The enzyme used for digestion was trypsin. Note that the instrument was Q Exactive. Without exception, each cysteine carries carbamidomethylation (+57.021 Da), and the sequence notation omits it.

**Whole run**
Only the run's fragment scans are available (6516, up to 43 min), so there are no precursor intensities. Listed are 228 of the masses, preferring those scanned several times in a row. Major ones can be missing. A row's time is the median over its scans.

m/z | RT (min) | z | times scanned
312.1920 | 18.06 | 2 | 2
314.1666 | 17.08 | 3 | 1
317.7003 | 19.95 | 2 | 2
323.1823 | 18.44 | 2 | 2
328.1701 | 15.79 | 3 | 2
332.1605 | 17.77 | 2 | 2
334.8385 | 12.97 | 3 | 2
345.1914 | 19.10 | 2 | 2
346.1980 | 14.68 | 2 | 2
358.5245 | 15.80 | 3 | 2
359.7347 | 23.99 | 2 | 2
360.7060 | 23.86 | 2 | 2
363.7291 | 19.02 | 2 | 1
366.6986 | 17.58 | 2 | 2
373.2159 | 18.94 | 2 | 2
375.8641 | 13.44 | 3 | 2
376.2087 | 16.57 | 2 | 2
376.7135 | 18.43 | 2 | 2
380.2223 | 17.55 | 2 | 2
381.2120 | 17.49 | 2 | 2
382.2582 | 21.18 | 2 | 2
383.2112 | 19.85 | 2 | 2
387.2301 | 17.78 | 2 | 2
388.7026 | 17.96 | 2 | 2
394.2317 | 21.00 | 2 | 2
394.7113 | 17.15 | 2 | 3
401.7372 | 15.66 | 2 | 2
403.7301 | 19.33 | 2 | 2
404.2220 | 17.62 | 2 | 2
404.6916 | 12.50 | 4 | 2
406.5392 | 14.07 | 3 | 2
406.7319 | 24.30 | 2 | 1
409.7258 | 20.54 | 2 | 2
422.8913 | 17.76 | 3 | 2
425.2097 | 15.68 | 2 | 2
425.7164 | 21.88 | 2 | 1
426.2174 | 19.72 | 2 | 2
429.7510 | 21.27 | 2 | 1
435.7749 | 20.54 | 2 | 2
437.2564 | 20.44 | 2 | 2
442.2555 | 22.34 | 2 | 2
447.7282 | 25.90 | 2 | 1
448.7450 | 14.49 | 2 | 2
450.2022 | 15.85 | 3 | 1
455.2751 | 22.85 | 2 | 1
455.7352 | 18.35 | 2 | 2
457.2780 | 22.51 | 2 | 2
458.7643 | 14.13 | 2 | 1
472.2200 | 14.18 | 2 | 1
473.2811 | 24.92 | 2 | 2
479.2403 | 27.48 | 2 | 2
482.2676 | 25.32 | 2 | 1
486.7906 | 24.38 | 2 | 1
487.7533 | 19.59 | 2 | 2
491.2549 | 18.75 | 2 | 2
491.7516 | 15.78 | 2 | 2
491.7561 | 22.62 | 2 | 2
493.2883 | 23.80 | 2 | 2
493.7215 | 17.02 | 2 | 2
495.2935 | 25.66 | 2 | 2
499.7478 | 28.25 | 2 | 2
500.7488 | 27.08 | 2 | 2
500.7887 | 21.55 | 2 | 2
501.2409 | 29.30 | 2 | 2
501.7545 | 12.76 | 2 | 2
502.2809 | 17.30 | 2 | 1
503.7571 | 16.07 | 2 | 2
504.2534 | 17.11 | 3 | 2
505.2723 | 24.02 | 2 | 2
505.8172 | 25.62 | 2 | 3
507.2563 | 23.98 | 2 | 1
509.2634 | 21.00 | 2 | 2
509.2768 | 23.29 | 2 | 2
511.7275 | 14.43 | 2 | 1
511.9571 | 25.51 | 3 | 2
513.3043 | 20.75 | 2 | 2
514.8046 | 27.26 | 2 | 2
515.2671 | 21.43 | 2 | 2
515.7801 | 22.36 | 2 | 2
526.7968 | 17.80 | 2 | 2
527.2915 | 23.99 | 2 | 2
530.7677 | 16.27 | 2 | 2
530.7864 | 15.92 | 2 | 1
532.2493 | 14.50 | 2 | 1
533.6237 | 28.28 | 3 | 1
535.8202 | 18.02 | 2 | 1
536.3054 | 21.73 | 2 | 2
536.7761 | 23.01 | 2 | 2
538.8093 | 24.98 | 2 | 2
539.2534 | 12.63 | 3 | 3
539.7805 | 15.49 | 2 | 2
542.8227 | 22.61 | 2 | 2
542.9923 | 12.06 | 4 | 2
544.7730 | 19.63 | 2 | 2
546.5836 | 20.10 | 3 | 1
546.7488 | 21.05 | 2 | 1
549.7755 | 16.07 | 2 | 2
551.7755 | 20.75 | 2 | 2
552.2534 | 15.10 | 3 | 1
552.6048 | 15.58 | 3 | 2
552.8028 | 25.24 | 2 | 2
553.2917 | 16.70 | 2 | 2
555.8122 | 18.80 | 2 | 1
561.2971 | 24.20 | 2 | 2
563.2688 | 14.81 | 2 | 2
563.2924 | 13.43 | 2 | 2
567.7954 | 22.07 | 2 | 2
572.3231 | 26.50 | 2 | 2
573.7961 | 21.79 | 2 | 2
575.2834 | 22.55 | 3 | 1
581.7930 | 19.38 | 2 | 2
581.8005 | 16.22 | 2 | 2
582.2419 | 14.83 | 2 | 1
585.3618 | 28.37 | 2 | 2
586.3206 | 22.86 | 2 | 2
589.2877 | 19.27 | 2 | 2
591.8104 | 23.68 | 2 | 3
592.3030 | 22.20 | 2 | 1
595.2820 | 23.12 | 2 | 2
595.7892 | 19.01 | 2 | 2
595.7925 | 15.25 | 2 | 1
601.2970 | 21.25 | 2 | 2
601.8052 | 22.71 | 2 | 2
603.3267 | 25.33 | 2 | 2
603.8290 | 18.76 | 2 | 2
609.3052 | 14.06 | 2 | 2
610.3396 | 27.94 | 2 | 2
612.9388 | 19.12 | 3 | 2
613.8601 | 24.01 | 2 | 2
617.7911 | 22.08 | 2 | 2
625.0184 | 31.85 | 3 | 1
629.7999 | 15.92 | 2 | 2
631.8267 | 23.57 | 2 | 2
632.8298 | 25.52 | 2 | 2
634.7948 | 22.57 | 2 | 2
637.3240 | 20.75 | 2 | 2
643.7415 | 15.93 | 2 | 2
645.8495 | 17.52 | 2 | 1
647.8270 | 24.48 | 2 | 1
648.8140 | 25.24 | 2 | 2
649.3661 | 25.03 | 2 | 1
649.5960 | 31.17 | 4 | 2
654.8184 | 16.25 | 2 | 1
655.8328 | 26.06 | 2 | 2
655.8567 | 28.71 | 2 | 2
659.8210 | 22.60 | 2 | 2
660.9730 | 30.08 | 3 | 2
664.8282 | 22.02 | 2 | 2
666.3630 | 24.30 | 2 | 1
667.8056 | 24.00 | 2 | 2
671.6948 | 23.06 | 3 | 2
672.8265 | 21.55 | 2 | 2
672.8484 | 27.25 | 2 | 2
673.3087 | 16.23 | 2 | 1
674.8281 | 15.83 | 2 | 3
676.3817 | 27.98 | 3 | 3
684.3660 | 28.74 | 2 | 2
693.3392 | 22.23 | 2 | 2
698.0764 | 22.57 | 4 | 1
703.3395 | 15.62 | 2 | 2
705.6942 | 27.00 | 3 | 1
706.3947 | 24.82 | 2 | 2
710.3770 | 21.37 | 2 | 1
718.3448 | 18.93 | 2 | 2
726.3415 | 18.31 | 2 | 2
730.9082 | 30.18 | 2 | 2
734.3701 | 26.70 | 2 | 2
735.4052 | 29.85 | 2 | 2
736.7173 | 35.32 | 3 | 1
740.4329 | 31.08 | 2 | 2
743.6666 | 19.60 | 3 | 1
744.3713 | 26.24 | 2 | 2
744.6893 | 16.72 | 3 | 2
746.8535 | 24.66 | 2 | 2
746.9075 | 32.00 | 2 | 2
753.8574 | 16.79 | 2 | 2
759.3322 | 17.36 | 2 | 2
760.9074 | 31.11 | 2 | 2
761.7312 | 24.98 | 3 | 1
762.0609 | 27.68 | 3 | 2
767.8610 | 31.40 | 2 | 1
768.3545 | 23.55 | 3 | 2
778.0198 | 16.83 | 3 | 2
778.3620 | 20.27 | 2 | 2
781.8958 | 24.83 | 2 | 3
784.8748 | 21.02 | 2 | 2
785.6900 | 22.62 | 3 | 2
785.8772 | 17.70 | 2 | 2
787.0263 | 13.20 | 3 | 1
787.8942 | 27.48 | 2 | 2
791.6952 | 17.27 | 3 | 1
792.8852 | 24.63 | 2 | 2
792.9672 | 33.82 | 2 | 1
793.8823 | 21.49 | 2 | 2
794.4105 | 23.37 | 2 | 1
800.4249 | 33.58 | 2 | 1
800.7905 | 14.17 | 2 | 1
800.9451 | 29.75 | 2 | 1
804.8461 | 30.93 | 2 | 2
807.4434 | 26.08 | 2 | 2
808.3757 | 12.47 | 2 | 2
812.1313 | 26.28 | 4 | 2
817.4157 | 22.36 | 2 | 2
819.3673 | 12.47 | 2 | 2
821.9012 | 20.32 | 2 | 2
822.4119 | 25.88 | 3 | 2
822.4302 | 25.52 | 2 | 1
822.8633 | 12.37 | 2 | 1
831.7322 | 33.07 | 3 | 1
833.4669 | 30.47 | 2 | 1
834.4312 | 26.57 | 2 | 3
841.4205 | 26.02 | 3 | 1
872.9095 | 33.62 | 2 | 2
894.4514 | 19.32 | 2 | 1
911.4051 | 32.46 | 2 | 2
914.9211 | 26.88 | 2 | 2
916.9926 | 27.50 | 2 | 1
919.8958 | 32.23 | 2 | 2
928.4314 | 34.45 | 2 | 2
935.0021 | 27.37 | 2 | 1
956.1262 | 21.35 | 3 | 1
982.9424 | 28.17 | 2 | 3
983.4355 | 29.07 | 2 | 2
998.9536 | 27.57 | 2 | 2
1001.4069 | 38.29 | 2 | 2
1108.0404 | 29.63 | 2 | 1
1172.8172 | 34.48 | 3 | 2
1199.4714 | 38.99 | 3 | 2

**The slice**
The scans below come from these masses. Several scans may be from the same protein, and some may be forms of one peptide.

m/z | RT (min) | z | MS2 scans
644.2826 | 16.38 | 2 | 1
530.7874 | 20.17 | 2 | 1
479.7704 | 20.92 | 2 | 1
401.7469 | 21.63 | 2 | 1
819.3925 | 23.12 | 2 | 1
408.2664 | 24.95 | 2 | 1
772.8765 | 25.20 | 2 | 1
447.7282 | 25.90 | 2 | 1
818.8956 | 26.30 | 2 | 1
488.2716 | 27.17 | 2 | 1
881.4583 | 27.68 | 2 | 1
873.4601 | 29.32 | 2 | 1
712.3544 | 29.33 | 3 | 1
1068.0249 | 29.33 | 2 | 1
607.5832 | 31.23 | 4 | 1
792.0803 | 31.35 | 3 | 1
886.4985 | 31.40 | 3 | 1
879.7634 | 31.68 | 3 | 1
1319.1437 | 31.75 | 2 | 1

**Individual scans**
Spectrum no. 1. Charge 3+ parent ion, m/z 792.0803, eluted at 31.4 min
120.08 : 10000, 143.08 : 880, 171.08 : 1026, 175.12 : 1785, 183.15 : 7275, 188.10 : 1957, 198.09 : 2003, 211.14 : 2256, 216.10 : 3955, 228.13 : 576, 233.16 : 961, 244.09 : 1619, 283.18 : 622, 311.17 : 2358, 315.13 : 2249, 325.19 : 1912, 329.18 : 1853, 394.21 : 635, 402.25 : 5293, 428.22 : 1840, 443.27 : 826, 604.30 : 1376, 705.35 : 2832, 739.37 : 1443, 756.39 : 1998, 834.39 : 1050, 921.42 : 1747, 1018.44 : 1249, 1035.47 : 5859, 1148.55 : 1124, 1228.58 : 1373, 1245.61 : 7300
Peaks accounted for: 120.08 = imm(F); 175.12 = y1; 183.15 = internal LP-CO; 188.10 = a2; 198.09 = b2-H2O; 211.14 = internal LP; 216.10 = b2; 228.13 = internal IN; 244.09 = internal DQ; 311.17 = b3-H2O; 315.13 = internal DQA; 325.19 = internal PIN; 329.18 = b3; 402.25 = y3; 428.22 = internal IDQA; 604.30 = y5; 705.35 = y6; 739.37 = b7-NH3; 756.39 = b7; 834.39 = y7; 921.42 = y8; 1018.44 = y9-NH3; 1035.47 = y9; 1148.55 = y10; 1228.58 = y11-NH3; 1245.61 = y11
Candidates:
1. NTIIDQAIFLPINSETSDINR (99%)

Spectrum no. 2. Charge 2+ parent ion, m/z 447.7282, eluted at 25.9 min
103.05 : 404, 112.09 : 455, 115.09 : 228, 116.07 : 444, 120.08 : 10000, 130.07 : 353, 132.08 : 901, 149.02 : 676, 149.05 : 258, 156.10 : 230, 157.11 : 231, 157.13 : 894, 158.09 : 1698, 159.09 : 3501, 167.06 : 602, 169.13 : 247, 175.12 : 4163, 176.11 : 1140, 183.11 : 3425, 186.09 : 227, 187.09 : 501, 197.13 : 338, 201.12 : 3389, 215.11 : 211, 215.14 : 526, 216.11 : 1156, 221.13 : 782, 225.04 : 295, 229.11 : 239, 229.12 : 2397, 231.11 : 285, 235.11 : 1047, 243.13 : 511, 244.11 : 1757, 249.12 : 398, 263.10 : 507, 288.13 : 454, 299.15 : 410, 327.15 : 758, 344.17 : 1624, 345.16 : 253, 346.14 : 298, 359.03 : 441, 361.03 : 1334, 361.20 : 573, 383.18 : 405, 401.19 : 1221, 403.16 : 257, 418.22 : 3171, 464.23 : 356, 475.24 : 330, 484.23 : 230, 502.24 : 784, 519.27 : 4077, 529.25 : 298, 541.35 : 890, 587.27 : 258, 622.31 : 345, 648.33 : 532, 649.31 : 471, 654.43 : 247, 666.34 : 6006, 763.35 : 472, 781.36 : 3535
Peaks accounted for: 112.09 = imm(R-NH3); 120.08 = imm(F); 157.11 = y1-H2O; 158.09 = y1-NH3; 159.09 = imm(W); 175.12 = y1; 201.12 = a2; 216.11 = internal GW-CO; 221.13 = internal FT-CO; 229.12 = b2; 231.11 = internal FT-H2O; 235.11 = internal DF-CO; 244.11 = internal GW; 249.12 = internal FT; 263.10 = internal DF; 327.15 = internal TGW-H2O; 344.17 = y2-NH3; 345.16 = internal TGW; 361.20 = y2; 401.19 = y3-NH3; 418.22 = y3; 502.24 = y4-NH3; 519.27 = y4; 648.33 = y5-H2O; 649.31 = y5-NH3; 666.34 = y5; 763.35 = y6-H2O; 781.36 = y6
Candidates:
1. LDFTGWR (99%)

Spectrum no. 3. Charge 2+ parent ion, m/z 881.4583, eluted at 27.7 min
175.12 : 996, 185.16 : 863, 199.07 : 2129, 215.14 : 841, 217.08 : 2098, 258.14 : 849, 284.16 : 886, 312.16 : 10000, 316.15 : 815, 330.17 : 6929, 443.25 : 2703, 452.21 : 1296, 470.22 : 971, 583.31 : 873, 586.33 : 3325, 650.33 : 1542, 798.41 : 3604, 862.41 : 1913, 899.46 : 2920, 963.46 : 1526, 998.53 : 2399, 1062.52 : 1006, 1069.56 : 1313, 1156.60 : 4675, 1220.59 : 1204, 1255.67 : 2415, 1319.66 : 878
Peaks accounted for: 175.12 = y1; 199.07 = b2-H2O; 215.14 = internal TL; 217.08 = b2; 258.14 = internal VSA; 312.16 = b3-H2O; 330.17 = b3; 443.25 = b4; 586.33 = y5-CH4SO; 650.33 = y5; 798.41 = y7-CH4SO; 862.41 = y7; 899.46 = y8-CH4SO; 963.46 = y8; 998.53 = y9-CH4SO; 1062.52 = y9; 1069.56 = y10-CH4SO; 1156.60 = y11-CH4SO; 1220.59 = y11; 1255.67 = y12-CH4SO; 1319.66 = y12
Candidates:
1. DTLIVSAVTPDLNM[Oxidation]TR (99%)

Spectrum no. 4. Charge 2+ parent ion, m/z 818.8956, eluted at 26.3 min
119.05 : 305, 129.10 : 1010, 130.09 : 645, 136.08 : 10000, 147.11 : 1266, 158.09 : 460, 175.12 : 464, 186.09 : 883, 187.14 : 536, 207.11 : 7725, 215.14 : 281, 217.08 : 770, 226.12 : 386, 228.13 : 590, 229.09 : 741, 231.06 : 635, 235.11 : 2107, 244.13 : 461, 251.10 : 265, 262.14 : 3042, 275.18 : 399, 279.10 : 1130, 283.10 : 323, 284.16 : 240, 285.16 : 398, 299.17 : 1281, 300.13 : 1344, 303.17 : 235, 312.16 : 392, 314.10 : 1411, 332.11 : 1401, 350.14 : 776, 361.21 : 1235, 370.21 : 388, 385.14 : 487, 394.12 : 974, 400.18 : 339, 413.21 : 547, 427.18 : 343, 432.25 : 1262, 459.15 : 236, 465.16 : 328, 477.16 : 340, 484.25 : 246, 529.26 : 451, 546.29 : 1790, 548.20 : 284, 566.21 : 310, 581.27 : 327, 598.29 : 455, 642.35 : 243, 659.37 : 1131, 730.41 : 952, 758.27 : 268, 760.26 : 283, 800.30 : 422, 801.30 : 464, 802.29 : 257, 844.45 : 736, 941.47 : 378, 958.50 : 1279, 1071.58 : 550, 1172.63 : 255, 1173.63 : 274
Peaks accounted for: 129.10 = y1-H2O; 130.09 = y1-NH3; 136.08 = imm(Y); 147.11 = y1; 158.09 = internal NA-CO; 186.09 = internal NA; 187.14 = internal TL-CO; 207.11 = a2; 215.14 = internal TL; 217.08 = internal DT; 228.13 = internal LN; 229.09 = internal NN; 231.06 = internal DD; 235.11 = b2; 244.13 = y2-H2O; 251.10 = internal YD-CO; 262.14 = y2; 279.10 = internal YD; 285.16 = internal NAV; 299.17 = internal NAL; 300.13 = internal NNA; 314.10 = internal DDT-H2O; 332.11 = internal DDT; 350.14 = b3; 361.21 = y3; 370.21 = internal ALNA; 394.12 = internal YDD; 400.18 = internal NAVD; 413.21 = internal LNNA; 432.25 = y4; 465.16 = b4; 529.26 = y5-NH3; 546.29 = y5; 548.20 = b5-H2O; 566.21 = b5; 642.35 = y6-NH3; 659.37 = y6; 730.41 = y7; 844.45 = y8; 941.47 = y9-NH3; 958.50 = y9; 1071.58 = y10; 1172.63 = y11; 1173.63 = y11 isotope
Candidates:
1. AYDDTLNNALNAVDK (99%)

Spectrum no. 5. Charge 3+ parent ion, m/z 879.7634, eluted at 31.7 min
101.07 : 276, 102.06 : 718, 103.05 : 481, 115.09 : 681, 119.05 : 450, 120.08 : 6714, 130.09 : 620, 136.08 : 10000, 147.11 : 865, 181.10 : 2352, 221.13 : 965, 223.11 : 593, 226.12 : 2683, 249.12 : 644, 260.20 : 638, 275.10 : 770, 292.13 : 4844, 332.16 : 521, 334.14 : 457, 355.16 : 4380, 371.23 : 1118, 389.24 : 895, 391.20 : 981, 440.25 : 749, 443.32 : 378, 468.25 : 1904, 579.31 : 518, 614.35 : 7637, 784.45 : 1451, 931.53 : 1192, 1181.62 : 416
Peaks accounted for: 101.07 = imm(Q); 102.06 = imm(E); 120.08 = imm(F); 130.09 = y1-NH3; 136.08 = imm(Y); 147.11 = y1; 221.13 = internal TF-CO; 226.12 = internal PQ; 249.12 = internal TF; 260.20 = y2; 275.10 = b2-NH3; 292.13 = b2; 355.16 = internal PQE; 371.23 = y3-H2O; 389.24 = y3; 391.20 = b3; 468.25 = internal IPQE; 614.35 = y5; 784.45 = y7; 931.53 = y8; 1181.62 = y10
Candidates:
1. YQVSGDNTELTFTSYFGIPQEIK (90%)

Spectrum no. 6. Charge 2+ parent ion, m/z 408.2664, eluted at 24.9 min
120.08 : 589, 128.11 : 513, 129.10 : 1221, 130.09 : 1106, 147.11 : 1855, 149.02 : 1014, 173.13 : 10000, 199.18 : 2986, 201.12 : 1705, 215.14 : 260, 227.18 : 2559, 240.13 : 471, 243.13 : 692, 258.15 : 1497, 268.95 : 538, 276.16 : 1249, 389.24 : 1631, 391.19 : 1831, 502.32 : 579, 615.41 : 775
Peaks accounted for: 129.10 = y1-H2O; 130.09 = y1-NH3; 147.11 = y1; 173.13 = a2; 199.18 = internal LL-CO; 201.12 = b2; 215.14 = internal LE-CO; 227.18 = internal LL; 243.13 = internal LE; 258.15 = y2-H2O; 276.16 = y2; 389.24 = y3; 502.32 = y4; 615.41 = y5
Candidates:
1. SLLLLEK (98%)

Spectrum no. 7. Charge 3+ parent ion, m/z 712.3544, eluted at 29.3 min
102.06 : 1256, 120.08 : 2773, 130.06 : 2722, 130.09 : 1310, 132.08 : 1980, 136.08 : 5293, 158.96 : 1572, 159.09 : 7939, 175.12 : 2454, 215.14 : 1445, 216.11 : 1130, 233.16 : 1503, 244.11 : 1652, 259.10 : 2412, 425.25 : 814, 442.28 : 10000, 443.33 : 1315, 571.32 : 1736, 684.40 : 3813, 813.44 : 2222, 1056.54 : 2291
Peaks accounted for: 102.06 = imm(E); 136.08 = imm(Y); 159.09 = imm(W); 175.12 = y1; 215.14 = internal IT; 216.11 = internal GW-CO; 244.11 = internal GW; 259.10 = b3; 425.25 = y4-NH3; 442.28 = y4; 571.32 = y5; 684.40 = y6; 813.44 = y7; 1056.54 = y9
Candidates:
1. SNGITNTDYLGWEIEPGIR (90%)

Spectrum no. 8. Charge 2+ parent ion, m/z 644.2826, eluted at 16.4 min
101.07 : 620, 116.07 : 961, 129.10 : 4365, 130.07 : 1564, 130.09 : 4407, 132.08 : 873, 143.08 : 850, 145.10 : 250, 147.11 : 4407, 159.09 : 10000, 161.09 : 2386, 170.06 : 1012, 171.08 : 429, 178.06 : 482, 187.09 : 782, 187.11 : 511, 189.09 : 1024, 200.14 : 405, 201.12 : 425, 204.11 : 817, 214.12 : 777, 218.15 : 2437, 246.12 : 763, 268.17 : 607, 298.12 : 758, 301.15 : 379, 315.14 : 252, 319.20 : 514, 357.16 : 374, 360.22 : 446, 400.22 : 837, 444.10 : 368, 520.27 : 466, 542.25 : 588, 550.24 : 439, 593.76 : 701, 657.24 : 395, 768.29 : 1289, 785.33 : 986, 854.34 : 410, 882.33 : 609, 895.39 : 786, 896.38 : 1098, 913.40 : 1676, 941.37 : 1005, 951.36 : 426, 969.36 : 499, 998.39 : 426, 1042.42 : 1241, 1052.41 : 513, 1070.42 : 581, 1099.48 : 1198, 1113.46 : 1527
Peaks accounted for: 101.07 = imm(Q); 129.10 = y1-H2O; 130.09 = y1-NH3; 147.11 = y1; 159.09 = imm(W); 161.09 = a2; 171.08 = b2-H2O; 189.09 = b2; 200.14 = y2-H2O; 201.12 = y2-NH3; 218.15 = y2; 315.14 = internal WQ; 319.20 = y3; 357.16 = b3-H2O; 520.27 = y5; 550.24 = y9²⁺; 593.76 = y10²⁺; 768.29 = b6; 785.33 = y7; 854.34 = a7; 882.33 = b7; 895.39 = y8-H2O; 896.38 = y8-NH3; 913.40 = y8; 941.37 = a8; 951.36 = b8-H2O; 969.36 = b8; 1042.42 = a9; 1052.41 = b9-H2O; 1070.42 = b9; 1099.48 = y9
Candidates:
1. TSWQQDNSTAK and a sodium ion in place of a proton (+21.982 Da), position not fixed by the fragments (90%)

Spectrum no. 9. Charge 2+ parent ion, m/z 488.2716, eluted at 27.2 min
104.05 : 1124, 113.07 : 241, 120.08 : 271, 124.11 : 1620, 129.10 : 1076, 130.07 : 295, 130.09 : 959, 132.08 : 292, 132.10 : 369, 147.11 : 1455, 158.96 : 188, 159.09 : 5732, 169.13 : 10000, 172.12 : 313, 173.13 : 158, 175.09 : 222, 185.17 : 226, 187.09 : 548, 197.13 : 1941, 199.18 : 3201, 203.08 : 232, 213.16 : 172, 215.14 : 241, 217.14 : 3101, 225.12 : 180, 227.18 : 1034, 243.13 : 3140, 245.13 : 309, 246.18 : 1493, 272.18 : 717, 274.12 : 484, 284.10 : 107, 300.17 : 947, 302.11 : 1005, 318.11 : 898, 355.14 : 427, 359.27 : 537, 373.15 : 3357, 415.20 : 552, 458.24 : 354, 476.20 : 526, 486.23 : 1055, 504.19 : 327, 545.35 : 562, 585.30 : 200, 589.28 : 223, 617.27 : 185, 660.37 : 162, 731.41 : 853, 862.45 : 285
Peaks accounted for: 104.05 = imm(M); 129.10 = y1-H2O; 130.09 = y1-NH3; 147.11 = y1; 159.09 = imm(W); 217.14 = a2; 245.13 = b2; 246.18 = y2; 318.11 = internal MAD; 359.27 = y3; 373.15 = internal ADW; 415.20 = internal DWL; 486.23 = internal ADWL; 504.19 = internal MADW; 545.35 = y4; 589.28 = a5; 617.27 = b5; 660.37 = y5; 731.41 = y6; 862.45 = y7
Candidates:
1. LMADWLVK (99%)

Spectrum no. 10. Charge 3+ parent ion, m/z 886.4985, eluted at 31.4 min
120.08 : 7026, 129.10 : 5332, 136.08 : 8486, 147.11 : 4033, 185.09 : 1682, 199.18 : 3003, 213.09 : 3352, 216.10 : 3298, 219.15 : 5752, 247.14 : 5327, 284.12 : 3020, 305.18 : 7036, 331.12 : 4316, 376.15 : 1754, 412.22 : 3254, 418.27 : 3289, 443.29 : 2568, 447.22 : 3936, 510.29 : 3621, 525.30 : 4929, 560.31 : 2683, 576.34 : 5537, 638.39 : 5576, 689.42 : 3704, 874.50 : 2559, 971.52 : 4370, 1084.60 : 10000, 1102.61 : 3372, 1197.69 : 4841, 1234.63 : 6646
Peaks accounted for: 120.08 = imm(F); 129.10 = y1-H2O; 147.11 = y1; 185.09 = internal PD-CO; 213.09 = internal PD; 216.10 = internal TN; 219.15 = a2; 247.14 = b2; 284.12 = internal PDA; 305.18 = y3; 331.12 = internal DTN; 412.22 = internal KPDA; 418.27 = y4; 447.22 = b4; 510.29 = internal PDAIL; 560.31 = b5; 576.34 = y6; 689.42 = y7; 971.52 = b9; 1084.60 = b10; 1197.69 = b11; 1234.63 = y13
Candidates:
1. VFAEIKPDAILILGDTNSALSAISAK (90%)

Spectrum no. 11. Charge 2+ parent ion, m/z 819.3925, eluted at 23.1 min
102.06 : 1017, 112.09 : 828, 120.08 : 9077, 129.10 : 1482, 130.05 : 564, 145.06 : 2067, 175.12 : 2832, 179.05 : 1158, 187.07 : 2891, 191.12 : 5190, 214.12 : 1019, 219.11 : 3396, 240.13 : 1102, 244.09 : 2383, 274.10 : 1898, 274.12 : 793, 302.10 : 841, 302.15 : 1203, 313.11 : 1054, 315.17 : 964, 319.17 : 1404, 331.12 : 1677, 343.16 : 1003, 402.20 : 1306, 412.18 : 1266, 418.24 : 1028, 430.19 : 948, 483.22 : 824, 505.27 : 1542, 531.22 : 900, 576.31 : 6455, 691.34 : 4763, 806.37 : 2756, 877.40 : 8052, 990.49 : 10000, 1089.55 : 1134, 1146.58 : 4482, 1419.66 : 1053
Peaks accounted for: 102.06 = imm(E); 112.09 = imm(R-NH3); 120.08 = imm(F); 145.06 = internal SG; 175.12 = y1; 187.07 = internal GE; 191.12 = a2; 219.11 = b2; 244.09 = internal GEG; 274.10 = internal SGE; 302.10 = internal ADD; 302.15 = y3-NH3; 315.17 = internal ASVG; 319.17 = y3; 331.12 = internal SGEG; 343.16 = internal GEGV; 418.24 = y4; 505.27 = y5; 531.22 = b6-H2O; 576.31 = y6; 691.34 = y7; 806.37 = y8; 877.40 = y9; 990.49 = y10; 1089.55 = y11; 1146.58 = y12; 1419.66 = y15
Candidates:
1. AFSGEGVIADDASVGSR (99%)

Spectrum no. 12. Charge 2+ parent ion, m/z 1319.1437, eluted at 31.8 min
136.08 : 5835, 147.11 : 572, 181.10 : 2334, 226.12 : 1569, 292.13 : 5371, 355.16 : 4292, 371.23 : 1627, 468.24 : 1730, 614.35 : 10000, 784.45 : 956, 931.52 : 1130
The same neutral mass as scan 5, in a different charge state and at about the same time. Shared peaks include that scan's b2, y1, y5, y7 and y8.
Peaks accounted for: 136.08 = imm(Y); 147.11 = y1; 226.12 = internal PQ; 292.13 = b2; 355.16 = internal PQE; 371.23 = y3-H2O; 468.24 = internal IPQE; 614.35 = y5; 784.45 = y7; 931.52 = y8
Candidates:
1. YQVSGDNTELTFTSYFGIPQEIK (60%)
2. something unlisted (40%)

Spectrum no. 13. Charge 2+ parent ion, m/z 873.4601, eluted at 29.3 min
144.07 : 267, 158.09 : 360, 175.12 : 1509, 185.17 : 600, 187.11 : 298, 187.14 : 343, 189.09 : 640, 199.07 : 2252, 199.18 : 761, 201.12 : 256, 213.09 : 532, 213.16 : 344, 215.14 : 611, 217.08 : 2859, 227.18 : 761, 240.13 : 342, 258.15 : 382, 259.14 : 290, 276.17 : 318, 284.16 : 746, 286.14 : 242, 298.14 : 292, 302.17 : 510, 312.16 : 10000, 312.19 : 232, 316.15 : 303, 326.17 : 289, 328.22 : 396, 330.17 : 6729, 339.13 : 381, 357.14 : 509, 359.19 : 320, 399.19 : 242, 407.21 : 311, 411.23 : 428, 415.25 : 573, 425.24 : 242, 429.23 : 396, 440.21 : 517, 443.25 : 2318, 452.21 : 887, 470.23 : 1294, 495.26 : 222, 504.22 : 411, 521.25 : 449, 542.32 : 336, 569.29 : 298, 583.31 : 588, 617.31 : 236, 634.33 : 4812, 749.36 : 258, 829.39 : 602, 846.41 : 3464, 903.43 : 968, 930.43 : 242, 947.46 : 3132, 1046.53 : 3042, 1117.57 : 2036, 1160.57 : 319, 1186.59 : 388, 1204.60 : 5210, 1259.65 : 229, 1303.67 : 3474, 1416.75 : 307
Against scan 3, the neutral mass is about 16.00 Da lighter. Shared peaks include that scan's b2, b3, b4 and y1. Shifted by that mass: scan 3's y5 to 634.33, y7 to 846.41, y8 to 947.46, y9 to 1046.53, y11 to 1204.60.
Peaks accounted for: 158.09 = y1-NH3; 175.12 = y1; 185.17 = internal IV-CO; 187.11 = internal VS; 187.14 = internal TL-CO; 189.09 = a2; 199.07 = b2-H2O; 199.18 = internal LI-CO; 201.12 = internal VT; 213.09 = internal PD; 213.16 = internal IV; 215.14 = internal TL; 217.08 = b2; 227.18 = internal LI; 240.13 = internal VSA-H2O; 258.15 = internal VSA; 259.14 = y2-NH3; 276.17 = y2; 302.17 = a3; 312.16 = b3-H2O; 326.17 = internal PDL; 328.22 = internal TLI; 330.17 = b3; 359.19 = internal SAVT; 407.21 = y3; 415.25 = a4; 425.24 = b4-H2O; 440.21 = internal PDLN; 443.25 = b4; 504.22 = y4-NH3; 521.25 = y4; 542.32 = b5; 617.31 = y5-NH3; 634.33 = y5; 749.36 = y6; 829.39 = y7-NH3; 846.41 = y7; 930.43 = y8-NH3; 947.46 = y8; 1046.53 = y9; 1117.57 = y10; 1186.59 = y11-H2O; 1204.60 = y11; 1303.67 = y12; 1416.75 = y13
Candidates:
1. DTLIVSAVTPDLNMTR (99%)

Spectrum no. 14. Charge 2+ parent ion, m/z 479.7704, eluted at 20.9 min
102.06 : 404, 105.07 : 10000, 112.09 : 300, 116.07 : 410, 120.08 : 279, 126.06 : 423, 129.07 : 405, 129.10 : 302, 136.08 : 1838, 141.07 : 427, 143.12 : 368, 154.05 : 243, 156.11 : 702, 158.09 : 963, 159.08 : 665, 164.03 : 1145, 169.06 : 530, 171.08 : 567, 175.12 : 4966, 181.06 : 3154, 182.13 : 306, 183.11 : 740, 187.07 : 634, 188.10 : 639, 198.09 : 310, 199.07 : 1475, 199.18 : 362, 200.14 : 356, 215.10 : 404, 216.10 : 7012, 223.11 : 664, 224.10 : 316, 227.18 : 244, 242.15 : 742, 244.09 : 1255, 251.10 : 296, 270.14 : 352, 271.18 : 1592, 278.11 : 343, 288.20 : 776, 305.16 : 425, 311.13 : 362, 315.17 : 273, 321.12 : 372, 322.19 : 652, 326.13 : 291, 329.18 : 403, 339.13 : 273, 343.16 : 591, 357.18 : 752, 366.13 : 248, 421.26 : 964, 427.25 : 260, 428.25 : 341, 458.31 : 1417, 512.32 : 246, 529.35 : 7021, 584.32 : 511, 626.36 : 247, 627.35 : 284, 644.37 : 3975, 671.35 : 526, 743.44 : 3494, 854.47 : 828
Peaks accounted for: 112.09 = imm(R-NH3); 129.07 = internal AG; 158.09 = y1-NH3; 159.08 = internal DA-CO; 175.12 = y1; 187.07 = internal DA; 188.10 = a2; 198.09 = b2-H2O; 199.07 = b2-NH3; 199.18 = internal IL-CO; 215.10 = internal VD; 216.10 = b2; 227.18 = internal IL; 242.15 = internal AGI; 244.09 = internal DAG; 271.18 = y2-NH3; 288.20 = y2; 315.17 = b3; 343.16 = internal QVD; 357.18 = internal DAGI; 427.25 = y8-H2O²⁺; 458.31 = y4; 512.32 = y5-NH3; 529.35 = y5; 626.36 = y6-H2O; 627.35 = y6-NH3; 644.37 = y6; 743.44 = y7; 854.47 = y8-NH3
Candidates:
1. SQVDAGILR (99%)

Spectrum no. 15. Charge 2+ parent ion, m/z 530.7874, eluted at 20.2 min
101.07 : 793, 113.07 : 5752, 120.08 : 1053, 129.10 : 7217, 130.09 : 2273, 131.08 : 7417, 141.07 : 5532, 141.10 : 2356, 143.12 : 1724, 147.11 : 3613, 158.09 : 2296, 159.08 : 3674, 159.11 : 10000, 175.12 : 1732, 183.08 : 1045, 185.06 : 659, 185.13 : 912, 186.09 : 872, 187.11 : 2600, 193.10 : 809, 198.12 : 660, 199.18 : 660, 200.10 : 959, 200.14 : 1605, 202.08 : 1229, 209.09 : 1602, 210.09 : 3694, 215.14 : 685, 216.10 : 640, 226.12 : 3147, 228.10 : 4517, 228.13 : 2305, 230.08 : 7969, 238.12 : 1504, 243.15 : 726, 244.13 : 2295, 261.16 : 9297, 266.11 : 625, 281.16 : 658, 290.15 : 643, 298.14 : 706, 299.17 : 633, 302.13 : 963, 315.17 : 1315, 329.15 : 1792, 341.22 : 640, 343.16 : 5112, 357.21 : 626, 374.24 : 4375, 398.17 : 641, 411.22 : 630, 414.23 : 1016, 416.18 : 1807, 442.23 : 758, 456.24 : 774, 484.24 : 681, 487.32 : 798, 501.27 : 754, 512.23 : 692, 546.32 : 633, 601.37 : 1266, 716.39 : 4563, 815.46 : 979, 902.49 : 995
Peaks accounted for: 129.10 = y1-H2O; 130.09 = y1-NH3; 131.08 = a2; 141.07 = b2-H2O; 147.11 = y1; 159.08 = b2; 228.10 = b3-H2O; 243.15 = y2-H2O; 244.13 = y2-NH3; 261.16 = y2; 302.13 = internal SVD; 329.15 = internal VDN; 341.22 = internal NII; 343.16 = internal DNI; 357.21 = y3-NH3; 374.24 = y3; 416.18 = internal SVDN; 442.23 = internal VDNI; 456.24 = internal DNII; 487.32 = y4; 601.37 = y5; 716.39 = y6; 815.46 = y7; 902.49 = y8
Candidates:
1. GTSVDNIINK (99%)

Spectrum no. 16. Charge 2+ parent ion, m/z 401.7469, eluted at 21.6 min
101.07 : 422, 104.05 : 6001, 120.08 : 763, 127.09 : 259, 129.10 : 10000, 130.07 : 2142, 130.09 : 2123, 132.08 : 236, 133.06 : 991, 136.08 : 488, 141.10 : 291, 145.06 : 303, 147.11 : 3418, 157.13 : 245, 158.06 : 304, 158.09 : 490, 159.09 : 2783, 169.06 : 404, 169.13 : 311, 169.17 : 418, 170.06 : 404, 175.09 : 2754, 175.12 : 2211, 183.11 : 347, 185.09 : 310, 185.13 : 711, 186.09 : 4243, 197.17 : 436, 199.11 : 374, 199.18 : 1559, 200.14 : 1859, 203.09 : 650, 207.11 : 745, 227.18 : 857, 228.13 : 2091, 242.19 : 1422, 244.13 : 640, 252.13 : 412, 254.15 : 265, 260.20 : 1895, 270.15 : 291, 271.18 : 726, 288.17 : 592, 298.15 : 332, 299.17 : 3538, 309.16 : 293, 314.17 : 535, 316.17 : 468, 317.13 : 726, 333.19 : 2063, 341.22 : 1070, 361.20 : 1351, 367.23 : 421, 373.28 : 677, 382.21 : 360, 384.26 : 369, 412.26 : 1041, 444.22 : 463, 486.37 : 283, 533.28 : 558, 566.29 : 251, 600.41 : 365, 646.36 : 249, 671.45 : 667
Peaks accounted for: 104.05 = imm(M); 129.10 = y1-H2O; 130.09 = y1-NH3; 147.11 = y1; 175.09 = a2; 203.09 = b2; 242.19 = y2-H2O; 260.20 = y2; 299.17 = internal ANI; 317.13 = b3; 341.22 = internal NII; 373.28 = y3; 412.26 = internal ANII; 486.37 = y4; 600.41 = y5; 671.45 = y6
Candidates:
1. MANIIIK (99%)

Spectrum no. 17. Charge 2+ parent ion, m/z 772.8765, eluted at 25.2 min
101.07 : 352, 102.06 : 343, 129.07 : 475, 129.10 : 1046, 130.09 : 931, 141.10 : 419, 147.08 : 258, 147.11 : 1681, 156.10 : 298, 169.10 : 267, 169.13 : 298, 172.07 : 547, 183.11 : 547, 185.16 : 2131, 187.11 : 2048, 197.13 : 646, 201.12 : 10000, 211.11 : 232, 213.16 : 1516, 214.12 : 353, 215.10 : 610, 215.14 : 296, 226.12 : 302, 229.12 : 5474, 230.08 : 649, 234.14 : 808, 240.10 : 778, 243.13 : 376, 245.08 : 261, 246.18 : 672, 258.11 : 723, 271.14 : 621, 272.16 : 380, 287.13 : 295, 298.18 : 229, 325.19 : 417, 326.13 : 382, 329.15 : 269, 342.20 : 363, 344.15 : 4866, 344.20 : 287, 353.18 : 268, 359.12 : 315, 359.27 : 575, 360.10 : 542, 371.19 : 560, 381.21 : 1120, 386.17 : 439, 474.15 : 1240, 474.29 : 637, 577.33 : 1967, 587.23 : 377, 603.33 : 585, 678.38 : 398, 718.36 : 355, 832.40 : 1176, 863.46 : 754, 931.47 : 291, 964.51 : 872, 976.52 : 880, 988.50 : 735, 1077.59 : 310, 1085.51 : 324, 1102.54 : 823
Peaks accounted for: 102.06 = imm(E); 129.10 = y1-H2O; 130.09 = y1-NH3; 147.11 = y1; 172.07 = internal NG; 185.16 = internal LV-CO; 187.11 = internal DV-CO; 201.12 = a2; 211.11 = b2-H2O; 213.16 = internal LV; 214.12 = internal VN; 215.10 = internal DV; 229.12 = b2; 230.08 = internal ND; 245.08 = internal DE; 246.18 = y2; 271.14 = internal VNG; 326.13 = b3-H2O; 329.15 = internal DVN; 344.15 = b3; 359.12 = internal NDE; 359.27 = y3; 360.10 = internal DED; 386.17 = internal DVNG; 474.15 = internal NDED; 474.29 = y4; 603.33 = y5; 718.36 = y6; 832.40 = y7; 931.47 = y8; 988.50 = y9; 1085.51 = y10-NH3; 1102.54 = y10
Candidates:
1. DLDVNGVNDEDLVK (99%)

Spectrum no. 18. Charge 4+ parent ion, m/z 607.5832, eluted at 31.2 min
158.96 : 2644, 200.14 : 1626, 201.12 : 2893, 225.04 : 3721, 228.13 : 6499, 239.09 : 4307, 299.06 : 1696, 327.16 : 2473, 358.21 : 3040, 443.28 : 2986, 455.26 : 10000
Peaks accounted for: 200.14 = a2; 228.13 = b2; 358.21 = y4; 455.26 = y5
Candidates:
1. INLVNTFSHYITGALTQVPPGGK (60%)
2. something unlisted (40%)

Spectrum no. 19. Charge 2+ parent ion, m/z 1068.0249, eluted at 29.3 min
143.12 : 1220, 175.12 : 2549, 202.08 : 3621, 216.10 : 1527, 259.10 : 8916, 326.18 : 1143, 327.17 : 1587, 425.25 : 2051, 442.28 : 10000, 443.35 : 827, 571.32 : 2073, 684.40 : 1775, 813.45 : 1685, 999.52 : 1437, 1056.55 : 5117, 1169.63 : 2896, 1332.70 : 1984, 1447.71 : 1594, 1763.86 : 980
Same neutral mass as scan 7, at another charge and at about the same time. Recurring here: scan 7's b3, y1, y4, y5, y6, y7 and y9.
Peaks accounted for: 175.12 = y1; 202.08 = b2; 216.10 = internal TN; 259.10 = b3; 425.25 = y4-NH3; 442.28 = y4; 571.32 = y5; 684.40 = y6; 813.45 = y7; 999.52 = y8; 1056.55 = y9; 1169.63 = y10; 1332.70 = y11; 1447.71 = y12; 1763.86 = y15
Candidates:
1. SNGITNTDYLGWEIEPGIR (99%)

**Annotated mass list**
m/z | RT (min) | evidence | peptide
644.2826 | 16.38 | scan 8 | TSWQQDNSTAK with a sodium ion in place of a proton (+21.982 Da) (unlocalised)
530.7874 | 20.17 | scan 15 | GTSVDNIINK
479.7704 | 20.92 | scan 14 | SQVDAGILR
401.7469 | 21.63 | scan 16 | MANIIIK
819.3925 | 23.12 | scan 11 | AFSGEGVIADDASVGSR
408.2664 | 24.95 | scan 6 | SLLLLEK
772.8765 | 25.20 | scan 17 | DLDVNGVNDEDLVK
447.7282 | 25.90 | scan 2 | LDFTGWR
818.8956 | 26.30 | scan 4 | AYDDTLNNALNAVDK
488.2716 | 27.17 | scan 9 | LMADWLVK
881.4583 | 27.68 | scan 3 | DTLIVSAVTPDLNM[Oxidation]TR
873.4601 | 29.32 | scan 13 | DTLIVSAVTPDLNMTR
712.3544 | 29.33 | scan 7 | SNGITNTDYLGWEIEPGIR
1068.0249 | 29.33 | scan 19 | SNGITNTDYLGWEIEPGIR
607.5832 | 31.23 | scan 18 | INLVNTFSHYITGALTQVPPGGK (uncertain)
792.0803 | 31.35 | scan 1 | NTIIDQAIFLPINSETSDINR
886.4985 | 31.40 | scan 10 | VFAEIKPDAILILGDTNSALSAISAK
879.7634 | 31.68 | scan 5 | YQVSGDNTELTFTSYFGIPQEIK
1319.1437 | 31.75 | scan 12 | YQVSGDNTELTFTSYFGIPQEIK (uncertain)